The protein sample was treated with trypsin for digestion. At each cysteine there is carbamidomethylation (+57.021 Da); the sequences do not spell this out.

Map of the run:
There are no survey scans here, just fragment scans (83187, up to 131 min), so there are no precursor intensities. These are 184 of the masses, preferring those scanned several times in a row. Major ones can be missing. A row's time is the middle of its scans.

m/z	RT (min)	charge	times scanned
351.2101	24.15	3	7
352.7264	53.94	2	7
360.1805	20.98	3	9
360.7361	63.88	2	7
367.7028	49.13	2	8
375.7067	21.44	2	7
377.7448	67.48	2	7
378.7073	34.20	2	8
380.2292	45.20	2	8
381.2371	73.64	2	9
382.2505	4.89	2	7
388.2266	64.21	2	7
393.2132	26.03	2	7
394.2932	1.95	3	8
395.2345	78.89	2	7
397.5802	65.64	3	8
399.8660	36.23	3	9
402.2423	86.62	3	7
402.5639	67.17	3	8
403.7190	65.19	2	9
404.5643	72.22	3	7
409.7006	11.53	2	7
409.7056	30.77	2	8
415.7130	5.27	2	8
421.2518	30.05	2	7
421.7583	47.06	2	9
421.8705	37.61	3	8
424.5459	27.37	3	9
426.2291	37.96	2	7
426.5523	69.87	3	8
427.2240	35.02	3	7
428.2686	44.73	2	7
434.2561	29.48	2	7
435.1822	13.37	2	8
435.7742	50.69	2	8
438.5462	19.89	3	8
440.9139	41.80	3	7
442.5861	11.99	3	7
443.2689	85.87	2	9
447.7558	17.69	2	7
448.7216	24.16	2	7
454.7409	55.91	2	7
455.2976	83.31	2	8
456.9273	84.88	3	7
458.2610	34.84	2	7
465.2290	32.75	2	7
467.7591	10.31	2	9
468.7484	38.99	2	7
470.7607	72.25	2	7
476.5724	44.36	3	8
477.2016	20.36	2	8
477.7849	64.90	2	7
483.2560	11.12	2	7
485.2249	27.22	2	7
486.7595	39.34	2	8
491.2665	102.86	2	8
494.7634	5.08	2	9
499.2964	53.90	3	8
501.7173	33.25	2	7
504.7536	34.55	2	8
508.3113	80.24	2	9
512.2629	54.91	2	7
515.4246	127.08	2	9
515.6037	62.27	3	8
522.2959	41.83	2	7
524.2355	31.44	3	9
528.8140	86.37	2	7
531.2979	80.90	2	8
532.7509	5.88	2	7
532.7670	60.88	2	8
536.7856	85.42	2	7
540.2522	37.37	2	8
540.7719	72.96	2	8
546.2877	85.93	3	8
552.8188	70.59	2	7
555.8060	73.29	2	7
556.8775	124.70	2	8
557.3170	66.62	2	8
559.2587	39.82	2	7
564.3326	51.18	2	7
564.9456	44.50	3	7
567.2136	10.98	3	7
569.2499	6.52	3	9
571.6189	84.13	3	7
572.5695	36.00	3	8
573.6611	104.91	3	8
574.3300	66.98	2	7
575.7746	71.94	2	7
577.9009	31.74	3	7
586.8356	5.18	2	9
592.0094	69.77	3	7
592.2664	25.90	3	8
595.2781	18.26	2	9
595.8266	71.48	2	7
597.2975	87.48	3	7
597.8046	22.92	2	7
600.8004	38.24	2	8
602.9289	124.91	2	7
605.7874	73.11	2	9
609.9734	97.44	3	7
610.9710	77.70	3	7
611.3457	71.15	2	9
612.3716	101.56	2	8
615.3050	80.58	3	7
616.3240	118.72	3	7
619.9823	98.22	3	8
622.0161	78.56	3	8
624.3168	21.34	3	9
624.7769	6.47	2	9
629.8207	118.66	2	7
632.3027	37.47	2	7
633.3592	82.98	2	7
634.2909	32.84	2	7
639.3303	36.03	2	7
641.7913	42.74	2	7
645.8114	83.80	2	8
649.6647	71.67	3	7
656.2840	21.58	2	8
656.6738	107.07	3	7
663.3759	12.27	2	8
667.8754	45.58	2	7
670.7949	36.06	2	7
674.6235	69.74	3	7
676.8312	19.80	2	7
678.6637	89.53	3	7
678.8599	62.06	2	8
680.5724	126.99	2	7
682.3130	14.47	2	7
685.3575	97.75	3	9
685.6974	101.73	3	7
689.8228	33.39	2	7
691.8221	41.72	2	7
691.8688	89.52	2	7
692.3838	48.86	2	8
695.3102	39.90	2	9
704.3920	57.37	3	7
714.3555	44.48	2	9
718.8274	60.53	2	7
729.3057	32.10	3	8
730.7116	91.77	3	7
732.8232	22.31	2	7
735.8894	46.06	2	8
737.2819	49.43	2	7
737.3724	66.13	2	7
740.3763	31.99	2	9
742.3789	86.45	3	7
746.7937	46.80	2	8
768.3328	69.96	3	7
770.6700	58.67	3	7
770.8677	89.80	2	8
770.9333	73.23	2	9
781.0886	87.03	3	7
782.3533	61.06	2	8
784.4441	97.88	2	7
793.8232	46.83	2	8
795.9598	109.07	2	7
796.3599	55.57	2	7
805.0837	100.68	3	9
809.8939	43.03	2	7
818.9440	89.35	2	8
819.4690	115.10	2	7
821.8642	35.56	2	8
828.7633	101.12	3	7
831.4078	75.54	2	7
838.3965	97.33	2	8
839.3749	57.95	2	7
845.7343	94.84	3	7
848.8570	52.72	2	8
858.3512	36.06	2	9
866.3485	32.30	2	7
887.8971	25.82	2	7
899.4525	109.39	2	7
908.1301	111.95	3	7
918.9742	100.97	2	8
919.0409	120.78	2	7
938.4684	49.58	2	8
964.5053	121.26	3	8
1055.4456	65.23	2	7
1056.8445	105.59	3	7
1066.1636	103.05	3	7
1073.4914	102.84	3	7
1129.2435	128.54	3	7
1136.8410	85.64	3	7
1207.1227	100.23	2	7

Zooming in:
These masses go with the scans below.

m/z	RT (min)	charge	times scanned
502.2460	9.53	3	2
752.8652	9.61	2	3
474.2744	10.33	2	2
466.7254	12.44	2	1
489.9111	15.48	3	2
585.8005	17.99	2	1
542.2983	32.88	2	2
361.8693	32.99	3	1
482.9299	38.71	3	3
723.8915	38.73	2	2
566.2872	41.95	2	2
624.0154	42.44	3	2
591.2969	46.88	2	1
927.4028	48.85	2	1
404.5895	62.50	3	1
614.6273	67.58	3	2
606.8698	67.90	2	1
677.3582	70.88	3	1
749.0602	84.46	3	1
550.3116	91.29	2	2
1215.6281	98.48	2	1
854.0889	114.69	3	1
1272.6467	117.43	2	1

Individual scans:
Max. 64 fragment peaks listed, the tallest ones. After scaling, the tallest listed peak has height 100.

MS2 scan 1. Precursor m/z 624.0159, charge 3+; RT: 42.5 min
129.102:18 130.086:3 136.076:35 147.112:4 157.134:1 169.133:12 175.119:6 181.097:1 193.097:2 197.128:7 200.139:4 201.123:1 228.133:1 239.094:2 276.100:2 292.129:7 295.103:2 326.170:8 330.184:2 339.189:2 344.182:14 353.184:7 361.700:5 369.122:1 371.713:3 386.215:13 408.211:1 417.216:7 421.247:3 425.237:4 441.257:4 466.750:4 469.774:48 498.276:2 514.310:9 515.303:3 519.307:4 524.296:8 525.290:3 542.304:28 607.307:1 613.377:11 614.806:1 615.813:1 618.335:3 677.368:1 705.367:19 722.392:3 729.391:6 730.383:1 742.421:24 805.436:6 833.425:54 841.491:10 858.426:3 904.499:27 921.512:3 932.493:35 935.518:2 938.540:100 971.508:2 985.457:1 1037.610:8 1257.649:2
Annotation: y(1) (175.119), y(3) (386.215), y(4) (514.310), y(5) (613.377), y(6) (742.421), y(6)(2+) (371.713), y(7) (841.491), y(7)(2+) (421.247), y(8) (938.540), y(8)(2+) (469.774), y(9) (1037.610), y(9)(2+) (519.307), b(5) (441.257), b(6) (542.304), b(7) (705.367), b(7)(2+) (353.184), b(8) (833.425), b(8)(2+) (417.216), b(9) (932.493), b(9)(2+) (466.750), b(12) (1257.649), y(8)-NH3 (921.512), b(6)-H2O (524.296), b(7)-H2O(2+) (344.182), b(8)-H2O(2+) (408.211), a(7) (677.368), a(8) (805.436), a(9) (904.499), prec-NH3(3+) (618.335), prec(2+) (935.518), int(VP-CO) (169.133), int(VP) (197.128), int(QV-CO) (200.139), int(QV) (228.133), int(YQ) (292.129), int(PVE) (326.170), int(VPVE) (425.237), Imm-Y (136.076)
Match: RVGGATYQVPVEVKPNR
How sure: almost certain, 99%
Could also be: -

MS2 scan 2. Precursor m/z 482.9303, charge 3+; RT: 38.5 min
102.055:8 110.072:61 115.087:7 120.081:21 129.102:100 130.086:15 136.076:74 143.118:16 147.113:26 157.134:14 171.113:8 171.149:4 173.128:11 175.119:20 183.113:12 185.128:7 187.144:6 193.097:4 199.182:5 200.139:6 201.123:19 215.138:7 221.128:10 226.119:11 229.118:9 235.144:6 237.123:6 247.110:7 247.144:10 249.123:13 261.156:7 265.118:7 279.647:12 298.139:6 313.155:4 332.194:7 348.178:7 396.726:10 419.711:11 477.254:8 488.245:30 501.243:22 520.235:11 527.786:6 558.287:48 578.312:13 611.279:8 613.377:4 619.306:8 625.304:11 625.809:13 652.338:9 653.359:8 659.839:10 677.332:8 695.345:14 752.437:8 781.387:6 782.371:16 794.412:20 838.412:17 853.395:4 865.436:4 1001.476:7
Annotation: y(1) (147.113), y(2) (261.156), y(3) (332.194), y(5) (558.287), y(5)(2+) (279.647), y(6) (695.345), y(6)(2+) (348.178), y(7) (794.412), y(9)(2+) (527.786), y(10)(2+) (578.312), y(11)(2+) (659.839), b(5) (653.359), b(6) (752.437), y(1)-H2O (129.102), y(1)-NH3 (130.086), y(6)-H2O (677.332), prec-NH3(3+) (477.254), int(TF-CO) (221.128), int(YT-CO) (237.123), int(YT-H2O) (247.110), int(TF) (249.123), int(YT) (265.118), int(PEA) (298.139), Imm-E (102.055), Imm-H (110.072), Imm-F (120.081), Imm-Y (136.076)
Match: KYTFLVHPEANK
How sure: almost certain, 99%
Could also be: -
Probably mixed in: LDGYYGGVHPSER, 3+, precursor 483.90. Ions: y(1) (175.119), b(2) (229.118), y(4) (488.245), y(5) (625.304), y(8) (838.412), y(9) (1001.476)

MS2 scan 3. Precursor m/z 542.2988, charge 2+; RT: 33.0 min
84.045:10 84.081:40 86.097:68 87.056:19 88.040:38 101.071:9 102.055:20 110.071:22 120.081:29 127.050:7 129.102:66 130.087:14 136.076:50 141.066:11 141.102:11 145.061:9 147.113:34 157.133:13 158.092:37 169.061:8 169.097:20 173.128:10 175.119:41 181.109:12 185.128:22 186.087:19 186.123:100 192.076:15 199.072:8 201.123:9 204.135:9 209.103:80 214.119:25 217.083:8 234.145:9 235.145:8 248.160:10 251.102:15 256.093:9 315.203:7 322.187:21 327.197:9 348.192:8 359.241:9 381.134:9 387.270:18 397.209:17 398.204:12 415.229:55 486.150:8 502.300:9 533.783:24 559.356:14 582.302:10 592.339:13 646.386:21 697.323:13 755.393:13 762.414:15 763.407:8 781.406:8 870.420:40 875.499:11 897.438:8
Annotation: y(1) (147.113), y(2) (204.135), y(4) (415.229), y(7) (762.414), y(8) (875.499), b(2) (209.103), b(3) (322.187), y(1)-H2O (129.102), y(1)-NH3 (130.087), y(2)-H2O (186.123), y(4)-NH3 (398.204), a(2) (181.109), prec-NH3(2+) (533.783), int(LAY) (348.192), Imm-K-NH3 (84.081), Imm-L/I (86.097), Imm-N (87.056), Imm-H (110.071), Imm-Y (136.076)
Match: AHLAYIPNGK
How sure: about even, 50%
Could also be: AHIAYIPNGK - about even, 45%
Leucine and isoleucine cannot be told apart here.

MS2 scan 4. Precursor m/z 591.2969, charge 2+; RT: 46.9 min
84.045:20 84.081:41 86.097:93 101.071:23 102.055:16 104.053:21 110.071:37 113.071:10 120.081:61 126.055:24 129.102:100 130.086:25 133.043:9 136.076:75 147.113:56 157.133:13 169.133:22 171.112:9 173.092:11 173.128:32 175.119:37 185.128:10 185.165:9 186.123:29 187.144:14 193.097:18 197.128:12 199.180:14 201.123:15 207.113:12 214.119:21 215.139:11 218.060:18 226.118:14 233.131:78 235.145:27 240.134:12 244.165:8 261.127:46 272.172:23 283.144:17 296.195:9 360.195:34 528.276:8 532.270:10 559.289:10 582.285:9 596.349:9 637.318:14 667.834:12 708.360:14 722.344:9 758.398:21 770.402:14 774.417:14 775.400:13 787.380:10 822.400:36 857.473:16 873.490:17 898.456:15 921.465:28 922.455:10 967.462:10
Annotation: y(1) (147.113), y(5) (637.318), y(6) (708.360), y(7) (822.400), y(8) (921.465), b(2) (261.127), b(3) (360.195), y(1)-H2O (129.102), y(1)-NH3 (130.086), y(7)-CH4SO (758.398), y(8)-CH4SO (857.473), b(2)-CH4SO (197.128), b(3)-CH4SO (296.195), a(2) (233.131), prec-H2O(2+) (582.285), Imm-E-H2O (84.045), Imm-K-NH3 (84.081), Imm-L/I (86.097), Imm-E (102.055), Imm-M (104.053)
Match: M[Oxidation]LVNATEM[Oxidation]LK
How sure: almost certain, 99%
Could also be: -

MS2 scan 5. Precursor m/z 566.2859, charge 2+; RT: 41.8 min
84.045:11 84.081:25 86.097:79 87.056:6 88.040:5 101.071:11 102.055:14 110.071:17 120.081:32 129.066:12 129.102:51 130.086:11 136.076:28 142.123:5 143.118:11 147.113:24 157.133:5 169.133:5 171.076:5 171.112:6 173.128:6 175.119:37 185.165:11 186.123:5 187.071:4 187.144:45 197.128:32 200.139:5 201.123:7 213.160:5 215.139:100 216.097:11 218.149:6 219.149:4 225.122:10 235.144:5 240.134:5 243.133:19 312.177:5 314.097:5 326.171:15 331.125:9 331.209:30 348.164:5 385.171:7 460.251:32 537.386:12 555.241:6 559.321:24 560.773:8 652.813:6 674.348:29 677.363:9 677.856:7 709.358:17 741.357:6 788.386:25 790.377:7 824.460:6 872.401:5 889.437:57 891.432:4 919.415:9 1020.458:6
Annotation: y(1) (175.119), y(3) (331.209), y(4) (460.251), y(5) (559.321), y(6) (674.348), y(7) (788.386), y(8) (889.437), b(2) (243.133), b(2)-H2O (225.122), b(3)-H2O (326.171), b(5)-H2O (555.241), a(1) (102.055), a(2) (215.139), int(EG) (187.071), int(TN) (216.097), int(TND) (331.125), Imm-E-H2O (84.045), Imm-L/I (86.097), Imm-N (87.056), Imm-D (88.040)
Match: EITNDVEGVR
How sure: almost certain, 99%
Could also be: -

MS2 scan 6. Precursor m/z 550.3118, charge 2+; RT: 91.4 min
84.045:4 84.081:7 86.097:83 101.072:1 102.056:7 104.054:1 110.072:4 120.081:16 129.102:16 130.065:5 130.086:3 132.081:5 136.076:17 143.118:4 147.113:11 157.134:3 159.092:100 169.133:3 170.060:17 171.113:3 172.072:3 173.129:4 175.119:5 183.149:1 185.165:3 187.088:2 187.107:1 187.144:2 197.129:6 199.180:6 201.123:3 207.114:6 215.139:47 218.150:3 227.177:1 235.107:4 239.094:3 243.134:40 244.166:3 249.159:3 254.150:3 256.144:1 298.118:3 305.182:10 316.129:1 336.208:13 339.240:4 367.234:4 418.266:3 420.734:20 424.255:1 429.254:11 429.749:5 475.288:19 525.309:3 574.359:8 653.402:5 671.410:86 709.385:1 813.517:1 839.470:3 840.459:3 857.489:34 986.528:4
Annotation: y(1) (147.113), y(3) (305.182), y(4) (418.266), y(5) (475.288), y(6) (574.359), y(7) (671.410), y(7)(2+) (336.208), y(8) (857.489), y(9) (986.528), b(2) (243.134), y(1)-H2O (129.102), y(1)-NH3 (130.086), y(7)-H2O (653.402), y(8)-NH3 (840.459), y(8)-NH3(2+) (420.734), a(2) (215.139), int(GI-CO) (143.118), int(PV-CO) (169.133), int(GI) (171.113), int(PV) (197.129), int(PVG) (254.150), int(EW-H2O) (298.118), int(EW) (316.129), int(PVGI) (367.234), int(PVGIG) (424.255), Imm-E-H2O (84.045), Imm-K-NH3 (84.081), Imm-L/I (86.097), Imm-E (102.056), Imm-W (159.092)
Match: LEWPVGIGTK
How sure: almost certain, 99%
Could also be: -

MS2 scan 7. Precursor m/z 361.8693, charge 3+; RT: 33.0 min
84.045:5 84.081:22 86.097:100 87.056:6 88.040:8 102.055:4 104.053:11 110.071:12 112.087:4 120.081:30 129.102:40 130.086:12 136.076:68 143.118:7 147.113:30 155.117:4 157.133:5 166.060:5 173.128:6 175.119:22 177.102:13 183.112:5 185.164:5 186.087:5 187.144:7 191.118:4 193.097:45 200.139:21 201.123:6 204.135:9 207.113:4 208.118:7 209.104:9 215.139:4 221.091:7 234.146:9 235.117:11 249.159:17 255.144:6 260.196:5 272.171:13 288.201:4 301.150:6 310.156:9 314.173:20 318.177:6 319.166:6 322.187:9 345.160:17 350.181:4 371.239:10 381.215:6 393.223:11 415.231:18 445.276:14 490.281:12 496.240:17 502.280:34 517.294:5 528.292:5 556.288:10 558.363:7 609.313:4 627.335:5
Annotation: y(1) (147.113), y(2) (204.135), y(3) (318.177), y(4) (415.231), y(4)(2+) (208.118), b(2) (209.104), b(3) (322.187), b(4) (393.223), b(5) (556.288), y(1)-H2O (129.102), y(1)-NH3 (130.086), y(3)-NH3 (301.150), a(5) (528.292), Imm-K-NH3 (84.081), Imm-L/I (86.097), Imm-N (87.056), Imm-H (110.071), Imm-Y (136.076)
Match: AHLAYIPNGK
How sure: about even, 50%
Could also be: AHIAYIPNGK - about even, 50%
Leucine and isoleucine cannot be told apart here.

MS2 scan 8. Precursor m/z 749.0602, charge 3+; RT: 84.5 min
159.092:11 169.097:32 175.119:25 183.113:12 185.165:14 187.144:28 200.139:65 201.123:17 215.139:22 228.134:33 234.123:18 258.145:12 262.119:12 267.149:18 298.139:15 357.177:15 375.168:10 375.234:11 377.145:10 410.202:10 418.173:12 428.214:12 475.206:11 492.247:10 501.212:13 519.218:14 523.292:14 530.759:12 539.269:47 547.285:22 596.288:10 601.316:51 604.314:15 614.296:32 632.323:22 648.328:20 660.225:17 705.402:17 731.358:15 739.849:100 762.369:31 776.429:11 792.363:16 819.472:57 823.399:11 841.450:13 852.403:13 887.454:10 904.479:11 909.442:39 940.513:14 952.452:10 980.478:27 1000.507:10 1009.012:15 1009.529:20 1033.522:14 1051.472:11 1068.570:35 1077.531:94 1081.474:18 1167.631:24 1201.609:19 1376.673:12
Annotation: y(1) (175.119), y(3) (375.234), y(5) (547.285), y(6) (648.328), y(7) (762.369), y(8) (909.442), y(9) (980.478), y(10) (1077.531), y(10)(2+) (539.269), y(13) (1376.673), y(19)(2+) (1009.012), b(2) (228.134), b(3) (357.177), b(4) (428.214), b(10) (1068.570), b(11) (1167.631), y(10)-NH3(2+) (530.759), y(19)-NH3(2+) (1000.507), b(4)-H2O (410.202), a(2) (200.139), int(PA) (169.097), int(TV-H2O) (183.113), int(TV) (201.123), int(FN-CO) (234.123), int(FN) (262.119)
Match: NIEAAQLKAEVPAFNTGDTVR isolated at M+1
How sure: almost certain, 99%
Could also be: -

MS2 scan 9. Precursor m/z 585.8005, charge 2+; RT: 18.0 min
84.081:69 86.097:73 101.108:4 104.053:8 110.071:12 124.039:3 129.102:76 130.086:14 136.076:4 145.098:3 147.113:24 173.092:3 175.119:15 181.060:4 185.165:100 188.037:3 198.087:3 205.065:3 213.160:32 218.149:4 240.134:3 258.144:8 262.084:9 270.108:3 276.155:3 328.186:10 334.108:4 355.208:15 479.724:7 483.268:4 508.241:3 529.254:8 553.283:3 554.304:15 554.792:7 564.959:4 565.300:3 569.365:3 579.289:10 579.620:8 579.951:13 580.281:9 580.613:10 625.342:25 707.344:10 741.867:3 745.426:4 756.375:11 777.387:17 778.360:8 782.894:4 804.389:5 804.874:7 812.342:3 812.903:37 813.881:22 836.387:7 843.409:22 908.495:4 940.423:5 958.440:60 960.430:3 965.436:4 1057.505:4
Annotation: y(1) (147.113), y(2) (218.149), y(3) (355.208), y(4) (483.268), y(5) (554.304), y(6) (625.342), y(7) (756.375), y(8) (843.409), y(9) (958.440), y(9)(2+) (479.724), y(10) (1057.505), y(10)(2+) (529.254), b(2) (213.160), b(3) (328.186), y(1)-H2O (129.102), y(1)-NH3 (130.086), y(9)-H2O (940.423), a(2) (185.165), int(DSM) (334.108), Imm-K-NH3 (84.081), Imm-L/I (86.097), Imm-K (101.108), Imm-M (104.053), Imm-H (110.071)
Match: IVDSMAAQHAK
How sure: almost certain, 99%
Could also be: -

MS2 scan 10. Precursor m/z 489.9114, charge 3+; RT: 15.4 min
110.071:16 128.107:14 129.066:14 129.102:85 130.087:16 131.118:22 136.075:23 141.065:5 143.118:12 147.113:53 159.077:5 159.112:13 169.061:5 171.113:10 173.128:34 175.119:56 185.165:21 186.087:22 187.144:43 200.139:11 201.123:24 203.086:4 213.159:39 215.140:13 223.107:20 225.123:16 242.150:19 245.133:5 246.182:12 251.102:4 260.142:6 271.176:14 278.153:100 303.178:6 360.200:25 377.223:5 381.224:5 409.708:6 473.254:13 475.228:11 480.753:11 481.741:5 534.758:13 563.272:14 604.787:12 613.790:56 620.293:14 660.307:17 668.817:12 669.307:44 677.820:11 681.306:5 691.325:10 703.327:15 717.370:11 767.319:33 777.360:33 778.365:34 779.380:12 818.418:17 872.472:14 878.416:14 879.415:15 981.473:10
Annotation: y(1) (147.113), y(6) (717.370), y(7) (818.418), y(7)(2+) (409.708), y(8) (981.473), y(9)(2+) (534.758), y(10)(2+) (563.272), y(11)(2+) (613.790), y(12)(2+) (677.820), b(2) (242.150), y(1)-H2O (129.102), y(1)-NH3 (130.087), y(11)-H2O(2+) (604.787), y(12)-H2O(2+) (668.817), y(12)-NH3(2+) (669.307), b(2)-NH3 (225.123), Imm-Y (136.075)
Match: IQTGSYTNRDGQK
How sure: almost certain, 99%
Could also be: -

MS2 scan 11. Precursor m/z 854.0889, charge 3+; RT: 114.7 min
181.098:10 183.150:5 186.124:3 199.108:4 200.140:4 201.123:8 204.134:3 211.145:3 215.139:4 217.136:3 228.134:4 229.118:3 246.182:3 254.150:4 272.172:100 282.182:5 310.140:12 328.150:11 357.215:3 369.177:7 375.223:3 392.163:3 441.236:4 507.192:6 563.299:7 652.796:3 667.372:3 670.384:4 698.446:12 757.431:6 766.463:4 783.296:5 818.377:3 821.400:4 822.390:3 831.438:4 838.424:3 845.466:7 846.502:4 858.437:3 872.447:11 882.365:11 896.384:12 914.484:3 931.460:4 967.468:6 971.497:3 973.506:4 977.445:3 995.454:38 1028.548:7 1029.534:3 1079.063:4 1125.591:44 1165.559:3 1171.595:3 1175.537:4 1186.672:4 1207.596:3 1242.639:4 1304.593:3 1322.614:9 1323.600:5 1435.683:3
Annotation: y(2) (272.172), y(6) (670.384), y(8) (872.447), y(10) (1028.548), y(11) (1125.591), y(11)(2+) (563.299), b(2) (211.145), b(7) (896.384), b(8) (995.454), b(12) (1435.683), b(8)-CH4SO (931.460), b(8)-H2O (977.445), b(10)-H2O (1175.537), b(11)-H2O (1304.593), a(2) (183.150), int(PT-H2O) (181.098), int(PT) (199.108), int(EV-CO) (201.123), int(EV) (229.118), int(PGV) (254.150), int(PTE-H2O) (310.140), int(PTE) (328.150), int(PGVD) (369.177), int(PM[Oxidation]F) (392.163), int(PTEL) (441.236), int(PM[Oxidation]FD) (507.192)
Match: IPM[Oxidation]FDFEVPTELPGVDSGILDPR
How sure: highly likely, 90%
Could also be: -

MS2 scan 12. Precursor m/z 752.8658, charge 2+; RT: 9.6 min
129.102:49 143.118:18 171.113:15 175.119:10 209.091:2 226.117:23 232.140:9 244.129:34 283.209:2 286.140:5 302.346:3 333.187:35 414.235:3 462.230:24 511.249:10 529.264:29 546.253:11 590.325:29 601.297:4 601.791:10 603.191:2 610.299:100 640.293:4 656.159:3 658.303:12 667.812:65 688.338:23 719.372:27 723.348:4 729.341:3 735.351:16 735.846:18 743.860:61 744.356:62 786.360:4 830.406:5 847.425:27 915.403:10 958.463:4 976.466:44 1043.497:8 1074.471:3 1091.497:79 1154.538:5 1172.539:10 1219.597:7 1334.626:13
Annotation: y(1) (175.119), y(2) (232.140), y(3) (333.187), y(4) (462.230), y(5) (590.325), y(6) (719.372), y(7) (847.425), y(8) (976.466), y(9) (1091.497), y(9)(2+) (546.253), y(10) (1219.597), y(10)(2+) (610.299), y(11) (1334.626), y(11)(2+) (667.812), b(2) (171.113), b(3) (286.140), b(4) (414.235), b(5) (529.264), b(6) (658.303), b(7) (786.360), b(8) (915.403), b(9) (1043.497), b(10) (1172.539), y(7)-NH3 (830.406), y(8)-H2O (958.463), y(9)-NH3 (1074.471), y(10)-H2O(2+) (601.297), y(10)-NH3(2+) (601.791), b(5)-H2O (511.249), b(6)-H2O (640.293), b(10)-H2O (1154.538), a(2) (143.118), prec-H2O(2+) (743.860), prec-NH3(2+) (744.356), int(DK) (244.129)
Match: GLDKDEQEKETGR
How sure: almost certain, 99%
Could also be: -

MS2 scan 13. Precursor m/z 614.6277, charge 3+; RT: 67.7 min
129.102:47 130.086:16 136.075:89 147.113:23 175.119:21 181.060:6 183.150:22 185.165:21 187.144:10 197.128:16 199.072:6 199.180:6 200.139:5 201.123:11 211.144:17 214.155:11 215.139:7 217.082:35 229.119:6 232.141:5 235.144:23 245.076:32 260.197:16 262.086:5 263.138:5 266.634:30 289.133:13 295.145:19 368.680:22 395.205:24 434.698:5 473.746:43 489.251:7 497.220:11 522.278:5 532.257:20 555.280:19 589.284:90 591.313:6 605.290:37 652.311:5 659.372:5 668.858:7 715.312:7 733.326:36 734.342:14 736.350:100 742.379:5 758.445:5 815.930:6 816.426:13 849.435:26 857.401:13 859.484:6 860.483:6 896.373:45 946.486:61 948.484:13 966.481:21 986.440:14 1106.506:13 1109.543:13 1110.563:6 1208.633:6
Annotation: y(1) (175.119), y(2) (232.141), y(3) (395.205), y(4) (532.257), y(4)(2+) (266.634), y(5) (589.284), y(5)(2+) (295.145), y(6) (736.350), y(6)(2+) (368.680), y(7) (849.435), y(8) (946.486), y(8)(2+) (473.746), y(9) (1109.543), y(9)(2+) (555.280), y(10) (1208.633), y(11)(2+) (668.858), b(2) (245.076), b(6) (733.326), b(7) (896.373), b(8)(2+) (497.220), b(9) (1106.506), b(6)-H2O (715.312), a(2) (217.082), int(PL-CO) (183.150), int(PL) (211.144), int(VY-CO) (235.144), int(TC) (262.086), int(VY) (263.138), int(CK) (289.133), int(TCKV) (489.251), Imm-Y (136.075)
Match: DETCKVYPLFGHYGR
How sure: almost certain, 99%
Could also be: -

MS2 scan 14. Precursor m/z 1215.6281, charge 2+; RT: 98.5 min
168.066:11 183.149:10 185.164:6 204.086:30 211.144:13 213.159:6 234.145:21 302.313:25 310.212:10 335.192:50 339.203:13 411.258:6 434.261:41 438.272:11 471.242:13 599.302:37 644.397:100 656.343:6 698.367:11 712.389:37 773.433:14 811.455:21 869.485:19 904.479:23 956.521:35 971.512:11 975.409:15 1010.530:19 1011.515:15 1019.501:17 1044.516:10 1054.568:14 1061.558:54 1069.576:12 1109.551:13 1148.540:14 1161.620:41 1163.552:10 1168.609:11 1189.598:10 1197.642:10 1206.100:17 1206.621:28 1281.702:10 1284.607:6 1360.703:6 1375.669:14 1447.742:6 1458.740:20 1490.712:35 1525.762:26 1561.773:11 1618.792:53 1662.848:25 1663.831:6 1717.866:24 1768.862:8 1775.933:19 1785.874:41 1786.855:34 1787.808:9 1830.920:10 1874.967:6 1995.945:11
Annotation: nothing assigned
Match: not identified

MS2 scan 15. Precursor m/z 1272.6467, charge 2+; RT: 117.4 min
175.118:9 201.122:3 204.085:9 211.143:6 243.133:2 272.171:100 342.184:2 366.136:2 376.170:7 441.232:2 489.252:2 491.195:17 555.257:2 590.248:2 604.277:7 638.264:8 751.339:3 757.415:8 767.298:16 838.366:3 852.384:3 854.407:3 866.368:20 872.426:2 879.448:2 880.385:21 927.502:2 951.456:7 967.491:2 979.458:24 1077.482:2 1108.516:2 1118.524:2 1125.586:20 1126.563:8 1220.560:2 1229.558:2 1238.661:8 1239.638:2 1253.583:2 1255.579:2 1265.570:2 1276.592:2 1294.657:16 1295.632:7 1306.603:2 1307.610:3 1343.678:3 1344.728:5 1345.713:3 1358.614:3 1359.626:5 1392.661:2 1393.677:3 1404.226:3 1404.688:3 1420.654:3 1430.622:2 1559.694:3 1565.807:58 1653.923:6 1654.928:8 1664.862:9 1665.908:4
Compared with scan 11, the neutral mass is about 15.97 Da lighter. The peaks in common include that scan's b(2), y(2) and y(11).
Annotation: y(1) (175.118), y(2) (272.171), y(7) (757.415), y(11) (1125.586), y(12) (1238.661), y(15) (1565.807), y(16) (1664.862), b(2) (211.143), b(3) (342.184), b(4) (489.252), b(5) (604.277), b(6) (751.339), b(7) (880.385), b(8) (979.458), b(11) (1306.603), a(8) (951.456), int(EL) (243.133), int(PMF) (376.170), int(PTEL) (441.232), int(PMFD) (491.195), int(PMFDF) (638.264), int(PMFDFE) (767.298), b(11) M+1 (1307.610)
Match: IPMFDFEVPTELPGVDSGILDPR
How sure: highly likely, 90%
Could also be: -

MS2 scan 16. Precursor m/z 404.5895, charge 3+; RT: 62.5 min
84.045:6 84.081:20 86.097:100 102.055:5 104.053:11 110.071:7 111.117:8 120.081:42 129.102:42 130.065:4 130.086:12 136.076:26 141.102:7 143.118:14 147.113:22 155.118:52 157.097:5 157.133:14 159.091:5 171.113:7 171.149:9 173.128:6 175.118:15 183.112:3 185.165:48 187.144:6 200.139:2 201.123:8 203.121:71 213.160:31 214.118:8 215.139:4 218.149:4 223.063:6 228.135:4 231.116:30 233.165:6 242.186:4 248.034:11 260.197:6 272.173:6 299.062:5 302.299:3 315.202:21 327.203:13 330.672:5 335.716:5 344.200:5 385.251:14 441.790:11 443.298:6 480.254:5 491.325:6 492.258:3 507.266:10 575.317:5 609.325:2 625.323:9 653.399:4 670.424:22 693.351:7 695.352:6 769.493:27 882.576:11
Annotation: y(1) (147.113), y(2) (218.149), y(3) (315.202), y(4) (443.298), y(6) (670.424), y(6)(2+) (335.716), y(7) (769.493), y(7)(2+) (385.251), y(8) (882.576), y(8)(2+) (441.790), y(9)(2+) (491.325), b(2) (231.116), y(1)-H2O (129.102), y(1)-NH3 (130.086), y(2)-H2O (200.139), y(2)-NH3 (201.123), y(6)-NH3 (653.399), y(6)-NH3(2+) (327.203), a(2) (203.121), int(VL-CO) (185.165), int(VL) (213.160), int(VN) (214.118), int(NL) (228.135), int(LK) (242.186), int(MVL) (344.200), Imm-K-NH3 (84.081), Imm-L/I (86.097), Imm-M (104.053)
Match: VMVLVNLKPAK
How sure: almost certain, 99%
Could also be: -

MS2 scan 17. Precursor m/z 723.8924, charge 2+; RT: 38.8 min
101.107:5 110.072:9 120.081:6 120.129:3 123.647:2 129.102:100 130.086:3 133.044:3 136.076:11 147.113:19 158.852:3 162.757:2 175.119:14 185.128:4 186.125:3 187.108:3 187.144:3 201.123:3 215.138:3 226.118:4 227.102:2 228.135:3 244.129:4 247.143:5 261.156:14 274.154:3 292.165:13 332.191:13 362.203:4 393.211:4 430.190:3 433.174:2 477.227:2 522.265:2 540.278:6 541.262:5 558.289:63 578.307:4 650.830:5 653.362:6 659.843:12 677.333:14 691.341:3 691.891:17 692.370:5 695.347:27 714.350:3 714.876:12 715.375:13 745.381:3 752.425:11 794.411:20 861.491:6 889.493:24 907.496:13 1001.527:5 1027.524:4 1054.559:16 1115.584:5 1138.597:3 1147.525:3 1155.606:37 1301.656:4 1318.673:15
The same neutral mass as scan 2, at another charge and at about the same time. Recurring here: that scan's y(1), y(2), y(3), y(5), y(6), y(7), y(10)(2+) and y(11)(2+).
Annotation: y(1) (147.113), y(2) (261.156), y(3) (332.191), y(5) (558.289), y(6) (695.347), y(7) (794.411), y(8) (907.496), y(9) (1054.559), y(10) (1155.606), y(10)(2+) (578.307), y(11) (1318.673), y(11)(2+) (659.843), b(2) (292.165), b(3) (393.211), b(4) (540.278), b(5) (653.362), b(6) (752.425), b(7) (889.493), b(9) (1115.584), b(11)(2+) (650.830), y(1)-H2O (129.102), y(1)-NH3 (130.086), y(2)-NH3 (244.129), y(5)-NH3 (541.262), y(6)-H2O (677.333), y(10)-NH3 (1138.597), y(11)-NH3 (1301.656), b(2)-H2O (274.154), b(4)-H2O (522.265), a(1) (101.107), a(7) (861.491), prec-H2O(2+) (714.876), prec-NH3(2+) (715.375), int(PE) (227.102), int(TFL) (362.203), Imm-H (110.072), Imm-F (120.081), Imm-Y (136.076)
Match: KYTFLVHPEANK
How sure: almost certain, 99%
Could also be: -

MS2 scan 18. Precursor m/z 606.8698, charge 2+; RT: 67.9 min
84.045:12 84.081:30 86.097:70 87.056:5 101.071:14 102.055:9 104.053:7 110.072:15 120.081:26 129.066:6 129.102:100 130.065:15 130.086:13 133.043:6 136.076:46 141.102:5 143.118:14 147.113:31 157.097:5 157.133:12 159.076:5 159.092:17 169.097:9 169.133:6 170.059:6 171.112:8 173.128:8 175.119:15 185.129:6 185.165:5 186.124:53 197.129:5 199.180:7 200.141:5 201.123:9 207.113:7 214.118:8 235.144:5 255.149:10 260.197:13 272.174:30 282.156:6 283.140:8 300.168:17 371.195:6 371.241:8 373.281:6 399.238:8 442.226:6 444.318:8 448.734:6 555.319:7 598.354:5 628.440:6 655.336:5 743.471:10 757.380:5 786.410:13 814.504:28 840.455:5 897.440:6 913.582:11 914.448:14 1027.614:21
Annotation: y(1) (147.113), y(2) (260.197), y(3) (373.281), y(4) (444.318), y(6) (628.440), y(7) (743.471), y(8) (814.504), y(9) (913.582), y(10) (1027.614), b(2) (186.124), b(3) (300.168), b(4) (399.238), b(9) (840.455), y(1)-H2O (129.102), y(1)-NH3 (130.086), b(2)-NH3 (169.097), b(3)-H2O (282.156), b(3)-NH3 (283.140), a(3) (272.174), a(4) (371.241), prec-NH3(2+) (598.354), int(VA-CO) (143.118), int(AI-CO) (157.133), int(VA) (171.112), int(AI) (185.129), int(NV) (214.118), int(ADAI) (371.195), Imm-K-NH3 (84.081), Imm-L/I (86.097), Imm-N (87.056)
Match: GKNVADAIAILK
How sure: almost certain, 99%
Could also be: -

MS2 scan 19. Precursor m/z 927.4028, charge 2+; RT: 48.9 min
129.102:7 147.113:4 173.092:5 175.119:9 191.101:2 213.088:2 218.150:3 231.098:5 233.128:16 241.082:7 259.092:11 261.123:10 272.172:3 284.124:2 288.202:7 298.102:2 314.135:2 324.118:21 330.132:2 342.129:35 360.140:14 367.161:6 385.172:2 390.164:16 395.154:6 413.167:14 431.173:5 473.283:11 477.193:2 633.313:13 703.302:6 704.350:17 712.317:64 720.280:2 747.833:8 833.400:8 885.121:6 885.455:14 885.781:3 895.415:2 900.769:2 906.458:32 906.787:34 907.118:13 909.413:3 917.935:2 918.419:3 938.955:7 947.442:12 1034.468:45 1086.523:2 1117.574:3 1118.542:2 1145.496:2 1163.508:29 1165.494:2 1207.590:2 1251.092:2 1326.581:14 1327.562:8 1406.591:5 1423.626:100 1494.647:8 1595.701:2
Annotation: y(1) (175.119), y(2) (288.202), y(4) (473.283), y(5) (633.313), y(6) (704.350), y(7) (833.400), y(8) (947.442), y(9) (1034.468), y(10) (1163.508), y(11) (1326.581), y(12) (1423.626), y(12)(2+) (712.317), y(13)(2+) (747.833), y(14) (1595.701), b(2) (259.092), b(3) (360.140), b(4) (431.173), y(10)-H2O (1145.496), y(12)-NH3 (1406.591), b(2)-H2O (241.082), b(3)-H2O (342.129), b(4)-H2O (413.167), a(2) (231.098), int(TA) (173.092), int(PY-CO) (233.128), int(PY) (261.123), int(PYE) (390.164), int(PYESNE) (720.280)
Match: EETAPYESNEACGQLR
How sure: almost certain, 99%
Could also be: -

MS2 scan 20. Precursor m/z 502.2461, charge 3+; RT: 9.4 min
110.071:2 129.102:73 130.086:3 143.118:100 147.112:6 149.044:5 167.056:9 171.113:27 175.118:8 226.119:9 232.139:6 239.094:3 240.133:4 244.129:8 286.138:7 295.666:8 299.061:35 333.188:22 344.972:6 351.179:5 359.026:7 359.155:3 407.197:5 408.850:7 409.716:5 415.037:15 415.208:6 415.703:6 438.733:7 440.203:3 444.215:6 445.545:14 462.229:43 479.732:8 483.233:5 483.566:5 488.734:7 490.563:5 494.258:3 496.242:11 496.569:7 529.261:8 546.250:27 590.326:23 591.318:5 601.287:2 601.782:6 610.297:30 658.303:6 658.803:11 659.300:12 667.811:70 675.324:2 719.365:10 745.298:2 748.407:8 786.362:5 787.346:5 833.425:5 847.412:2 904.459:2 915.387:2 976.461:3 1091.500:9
Same neutral mass as scan 12, in a different charge state and at about the same time. The peaks in common include scan 12's y(5), y(6), y(7), y(8), y(9), y(9)(2+), y(10)(2+) and y(11)(2+).
Annotation: y(1) (175.118), y(2) (232.139), y(3) (333.188), y(4) (462.229), y(5) (590.326), y(5)(2+) (295.666), y(6) (719.365), y(7) (847.412), y(8) (976.461), y(8)(2+) (488.734), y(9) (1091.500), y(9)(2+) (546.250), y(10)(2+) (610.297), y(11)(2+) (667.811), y(11)(3+) (445.545), b(2) (171.113), b(3) (286.138), b(5) (529.261), b(6) (658.303), b(7) (786.362), y(4)-H2O (444.215), y(6)-H2O(2+) (351.179), y(7)-H2O(2+) (415.208), y(7)-NH3(2+) (415.703), y(8)-H2O(2+) (479.732), y(10)-H2O(2+) (601.287), y(10)-NH3(2+) (601.782), y(11)-H2O(2+) (658.803), y(11)-NH3(2+) (659.300), a(2) (143.118), prec-H2O(3+) (496.242), prec-NH3(3+) (496.569), int(DK) (244.129), int(DKD) (359.155)
Match: GLDKDEQEKETGR
How sure: almost certain, 99%
Could also be: -

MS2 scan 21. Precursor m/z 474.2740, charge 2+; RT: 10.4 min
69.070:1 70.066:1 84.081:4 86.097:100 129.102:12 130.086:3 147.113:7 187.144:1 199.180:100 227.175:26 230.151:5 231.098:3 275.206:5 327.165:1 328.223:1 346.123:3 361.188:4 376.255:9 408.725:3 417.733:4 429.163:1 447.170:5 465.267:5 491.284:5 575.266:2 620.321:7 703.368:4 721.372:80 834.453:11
Annotation: y(1) (147.113), y(2) (275.206), y(3) (376.255), y(4) (491.284), y(5) (620.321), y(6) (721.372), y(6)(2+) (361.188), y(7) (834.453), y(7)(2+) (417.733), b(2) (227.175), b(3) (328.223), y(1)-H2O (129.102), y(1)-NH3 (130.086), y(6)-H2O (703.368), y(7)-H2O(2+) (408.725), a(2) (199.180), prec-H2O(2+) (465.267), int(TK) (230.151), int(TE) (231.098), int(TED) (346.123), int(TEDT) (447.170), Imm-K-NH3 (84.081), Imm-L/I (86.097)
Match: IITEDTKK
How sure: almost certain, 99%
Could also be: -

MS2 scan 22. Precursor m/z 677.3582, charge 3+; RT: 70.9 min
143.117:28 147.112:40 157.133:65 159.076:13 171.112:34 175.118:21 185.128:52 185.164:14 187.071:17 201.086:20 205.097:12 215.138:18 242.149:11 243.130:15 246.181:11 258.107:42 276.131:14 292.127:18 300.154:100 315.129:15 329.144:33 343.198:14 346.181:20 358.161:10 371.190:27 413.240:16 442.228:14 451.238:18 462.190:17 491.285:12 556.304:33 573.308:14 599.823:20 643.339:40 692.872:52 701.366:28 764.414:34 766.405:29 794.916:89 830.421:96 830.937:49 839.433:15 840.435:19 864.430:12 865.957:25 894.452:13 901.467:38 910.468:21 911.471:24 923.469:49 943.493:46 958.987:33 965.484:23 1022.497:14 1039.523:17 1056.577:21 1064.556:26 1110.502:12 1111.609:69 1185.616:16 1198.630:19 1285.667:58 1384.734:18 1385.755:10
Annotation: y(1) (147.112), y(2) (246.181), y(5) (491.285), y(8) (764.414), y(9) (901.467), y(9)(2+) (451.238), y(11) (1111.609), y(11)(2+) (556.304), y(12) (1198.630), y(12)(2+) (599.823), y(13) (1285.667), y(13)(2+) (643.339), y(14) (1384.734), y(14)(2+) (692.872), y(15)(2+) (766.405), y(16)(2+) (794.916), y(18)(2+) (865.957), y(19)(2+) (923.469), y(20)(2+) (958.987), b(2) (185.128), b(3) (300.154), b(4) (371.190), b(5) (442.228), a(2) (157.133), a(4) (343.198), int(GT) (159.076), int(AD) (187.071), int(GF) (205.097), int(ADA) (258.107), int(AGF) (276.131), int(DAAG) (315.129), int(ADAA) (329.144)
Match: IADAAGFVSSPIHSSVSGTVK
How sure: almost certain, 99%
Could also be: -

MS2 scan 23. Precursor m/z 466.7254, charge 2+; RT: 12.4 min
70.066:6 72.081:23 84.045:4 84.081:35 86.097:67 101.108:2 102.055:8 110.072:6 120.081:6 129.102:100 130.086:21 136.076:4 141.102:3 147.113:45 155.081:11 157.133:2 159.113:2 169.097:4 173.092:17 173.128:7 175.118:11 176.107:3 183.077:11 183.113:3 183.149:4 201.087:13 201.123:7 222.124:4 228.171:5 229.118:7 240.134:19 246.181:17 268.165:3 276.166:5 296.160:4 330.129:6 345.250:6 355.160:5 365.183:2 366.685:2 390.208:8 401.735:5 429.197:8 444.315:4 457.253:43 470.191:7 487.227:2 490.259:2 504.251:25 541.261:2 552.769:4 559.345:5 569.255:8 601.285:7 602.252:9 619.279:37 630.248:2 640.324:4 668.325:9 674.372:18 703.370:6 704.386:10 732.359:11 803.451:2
Annotation: y(1) (175.118), y(2) (276.166), y(3) (390.208), y(4) (504.251), y(5) (619.279), y(6) (732.359), y(6)(2+) (366.685), b(2) (201.087), b(4) (429.197), y(4)-NH3 (487.227), y(5)-NH3 (602.252), b(2)-H2O (183.077), b(3)-H2O (296.160), a(1) (102.055), a(2) (173.092), Imm-E-H2O (84.045), Imm-L/I (86.097)
Match: EALDNNTR
How sure: almost certain, 99%
Could also be: -

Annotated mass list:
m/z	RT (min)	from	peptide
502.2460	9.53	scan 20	GLDKDEQEKETGR
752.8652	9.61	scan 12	GLDKDEQEKETGR
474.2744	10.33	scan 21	IITEDTKK
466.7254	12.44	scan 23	EALDNNTR
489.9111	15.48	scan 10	IQTGSYTNRDGQK
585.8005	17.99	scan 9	IVDSMAAQHAK
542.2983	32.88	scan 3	AHLAYIPNGK (I or L uncertain)
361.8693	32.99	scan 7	AHLAYIPNGK (I or L uncertain)
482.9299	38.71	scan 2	KYTFLVHPEANK
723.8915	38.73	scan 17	KYTFLVHPEANK
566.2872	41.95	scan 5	EITNDVEGVR
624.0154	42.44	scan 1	RVGGATYQVPVEVKPNR
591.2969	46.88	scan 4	M[Oxidation]LVNATEM[Oxidation]LK
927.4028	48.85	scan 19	EETAPYESNEACGQLR
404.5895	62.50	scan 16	VMVLVNLKPAK
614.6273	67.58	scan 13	DETCKVYPLFGHYGR
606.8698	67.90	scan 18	GKNVADAIAILK
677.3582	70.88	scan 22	IADAAGFVSSPIHSSVSGTVK
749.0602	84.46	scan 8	NIEAAQLKAEVPAFNTGDTVR isolated at M+1
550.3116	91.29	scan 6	LEWPVGIGTK
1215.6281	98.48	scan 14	unknown
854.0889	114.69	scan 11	IPM[Oxidation]FDFEVPTELPGVDSGILDPR
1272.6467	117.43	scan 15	IPMFDFEVPTELPGVDSGILDPR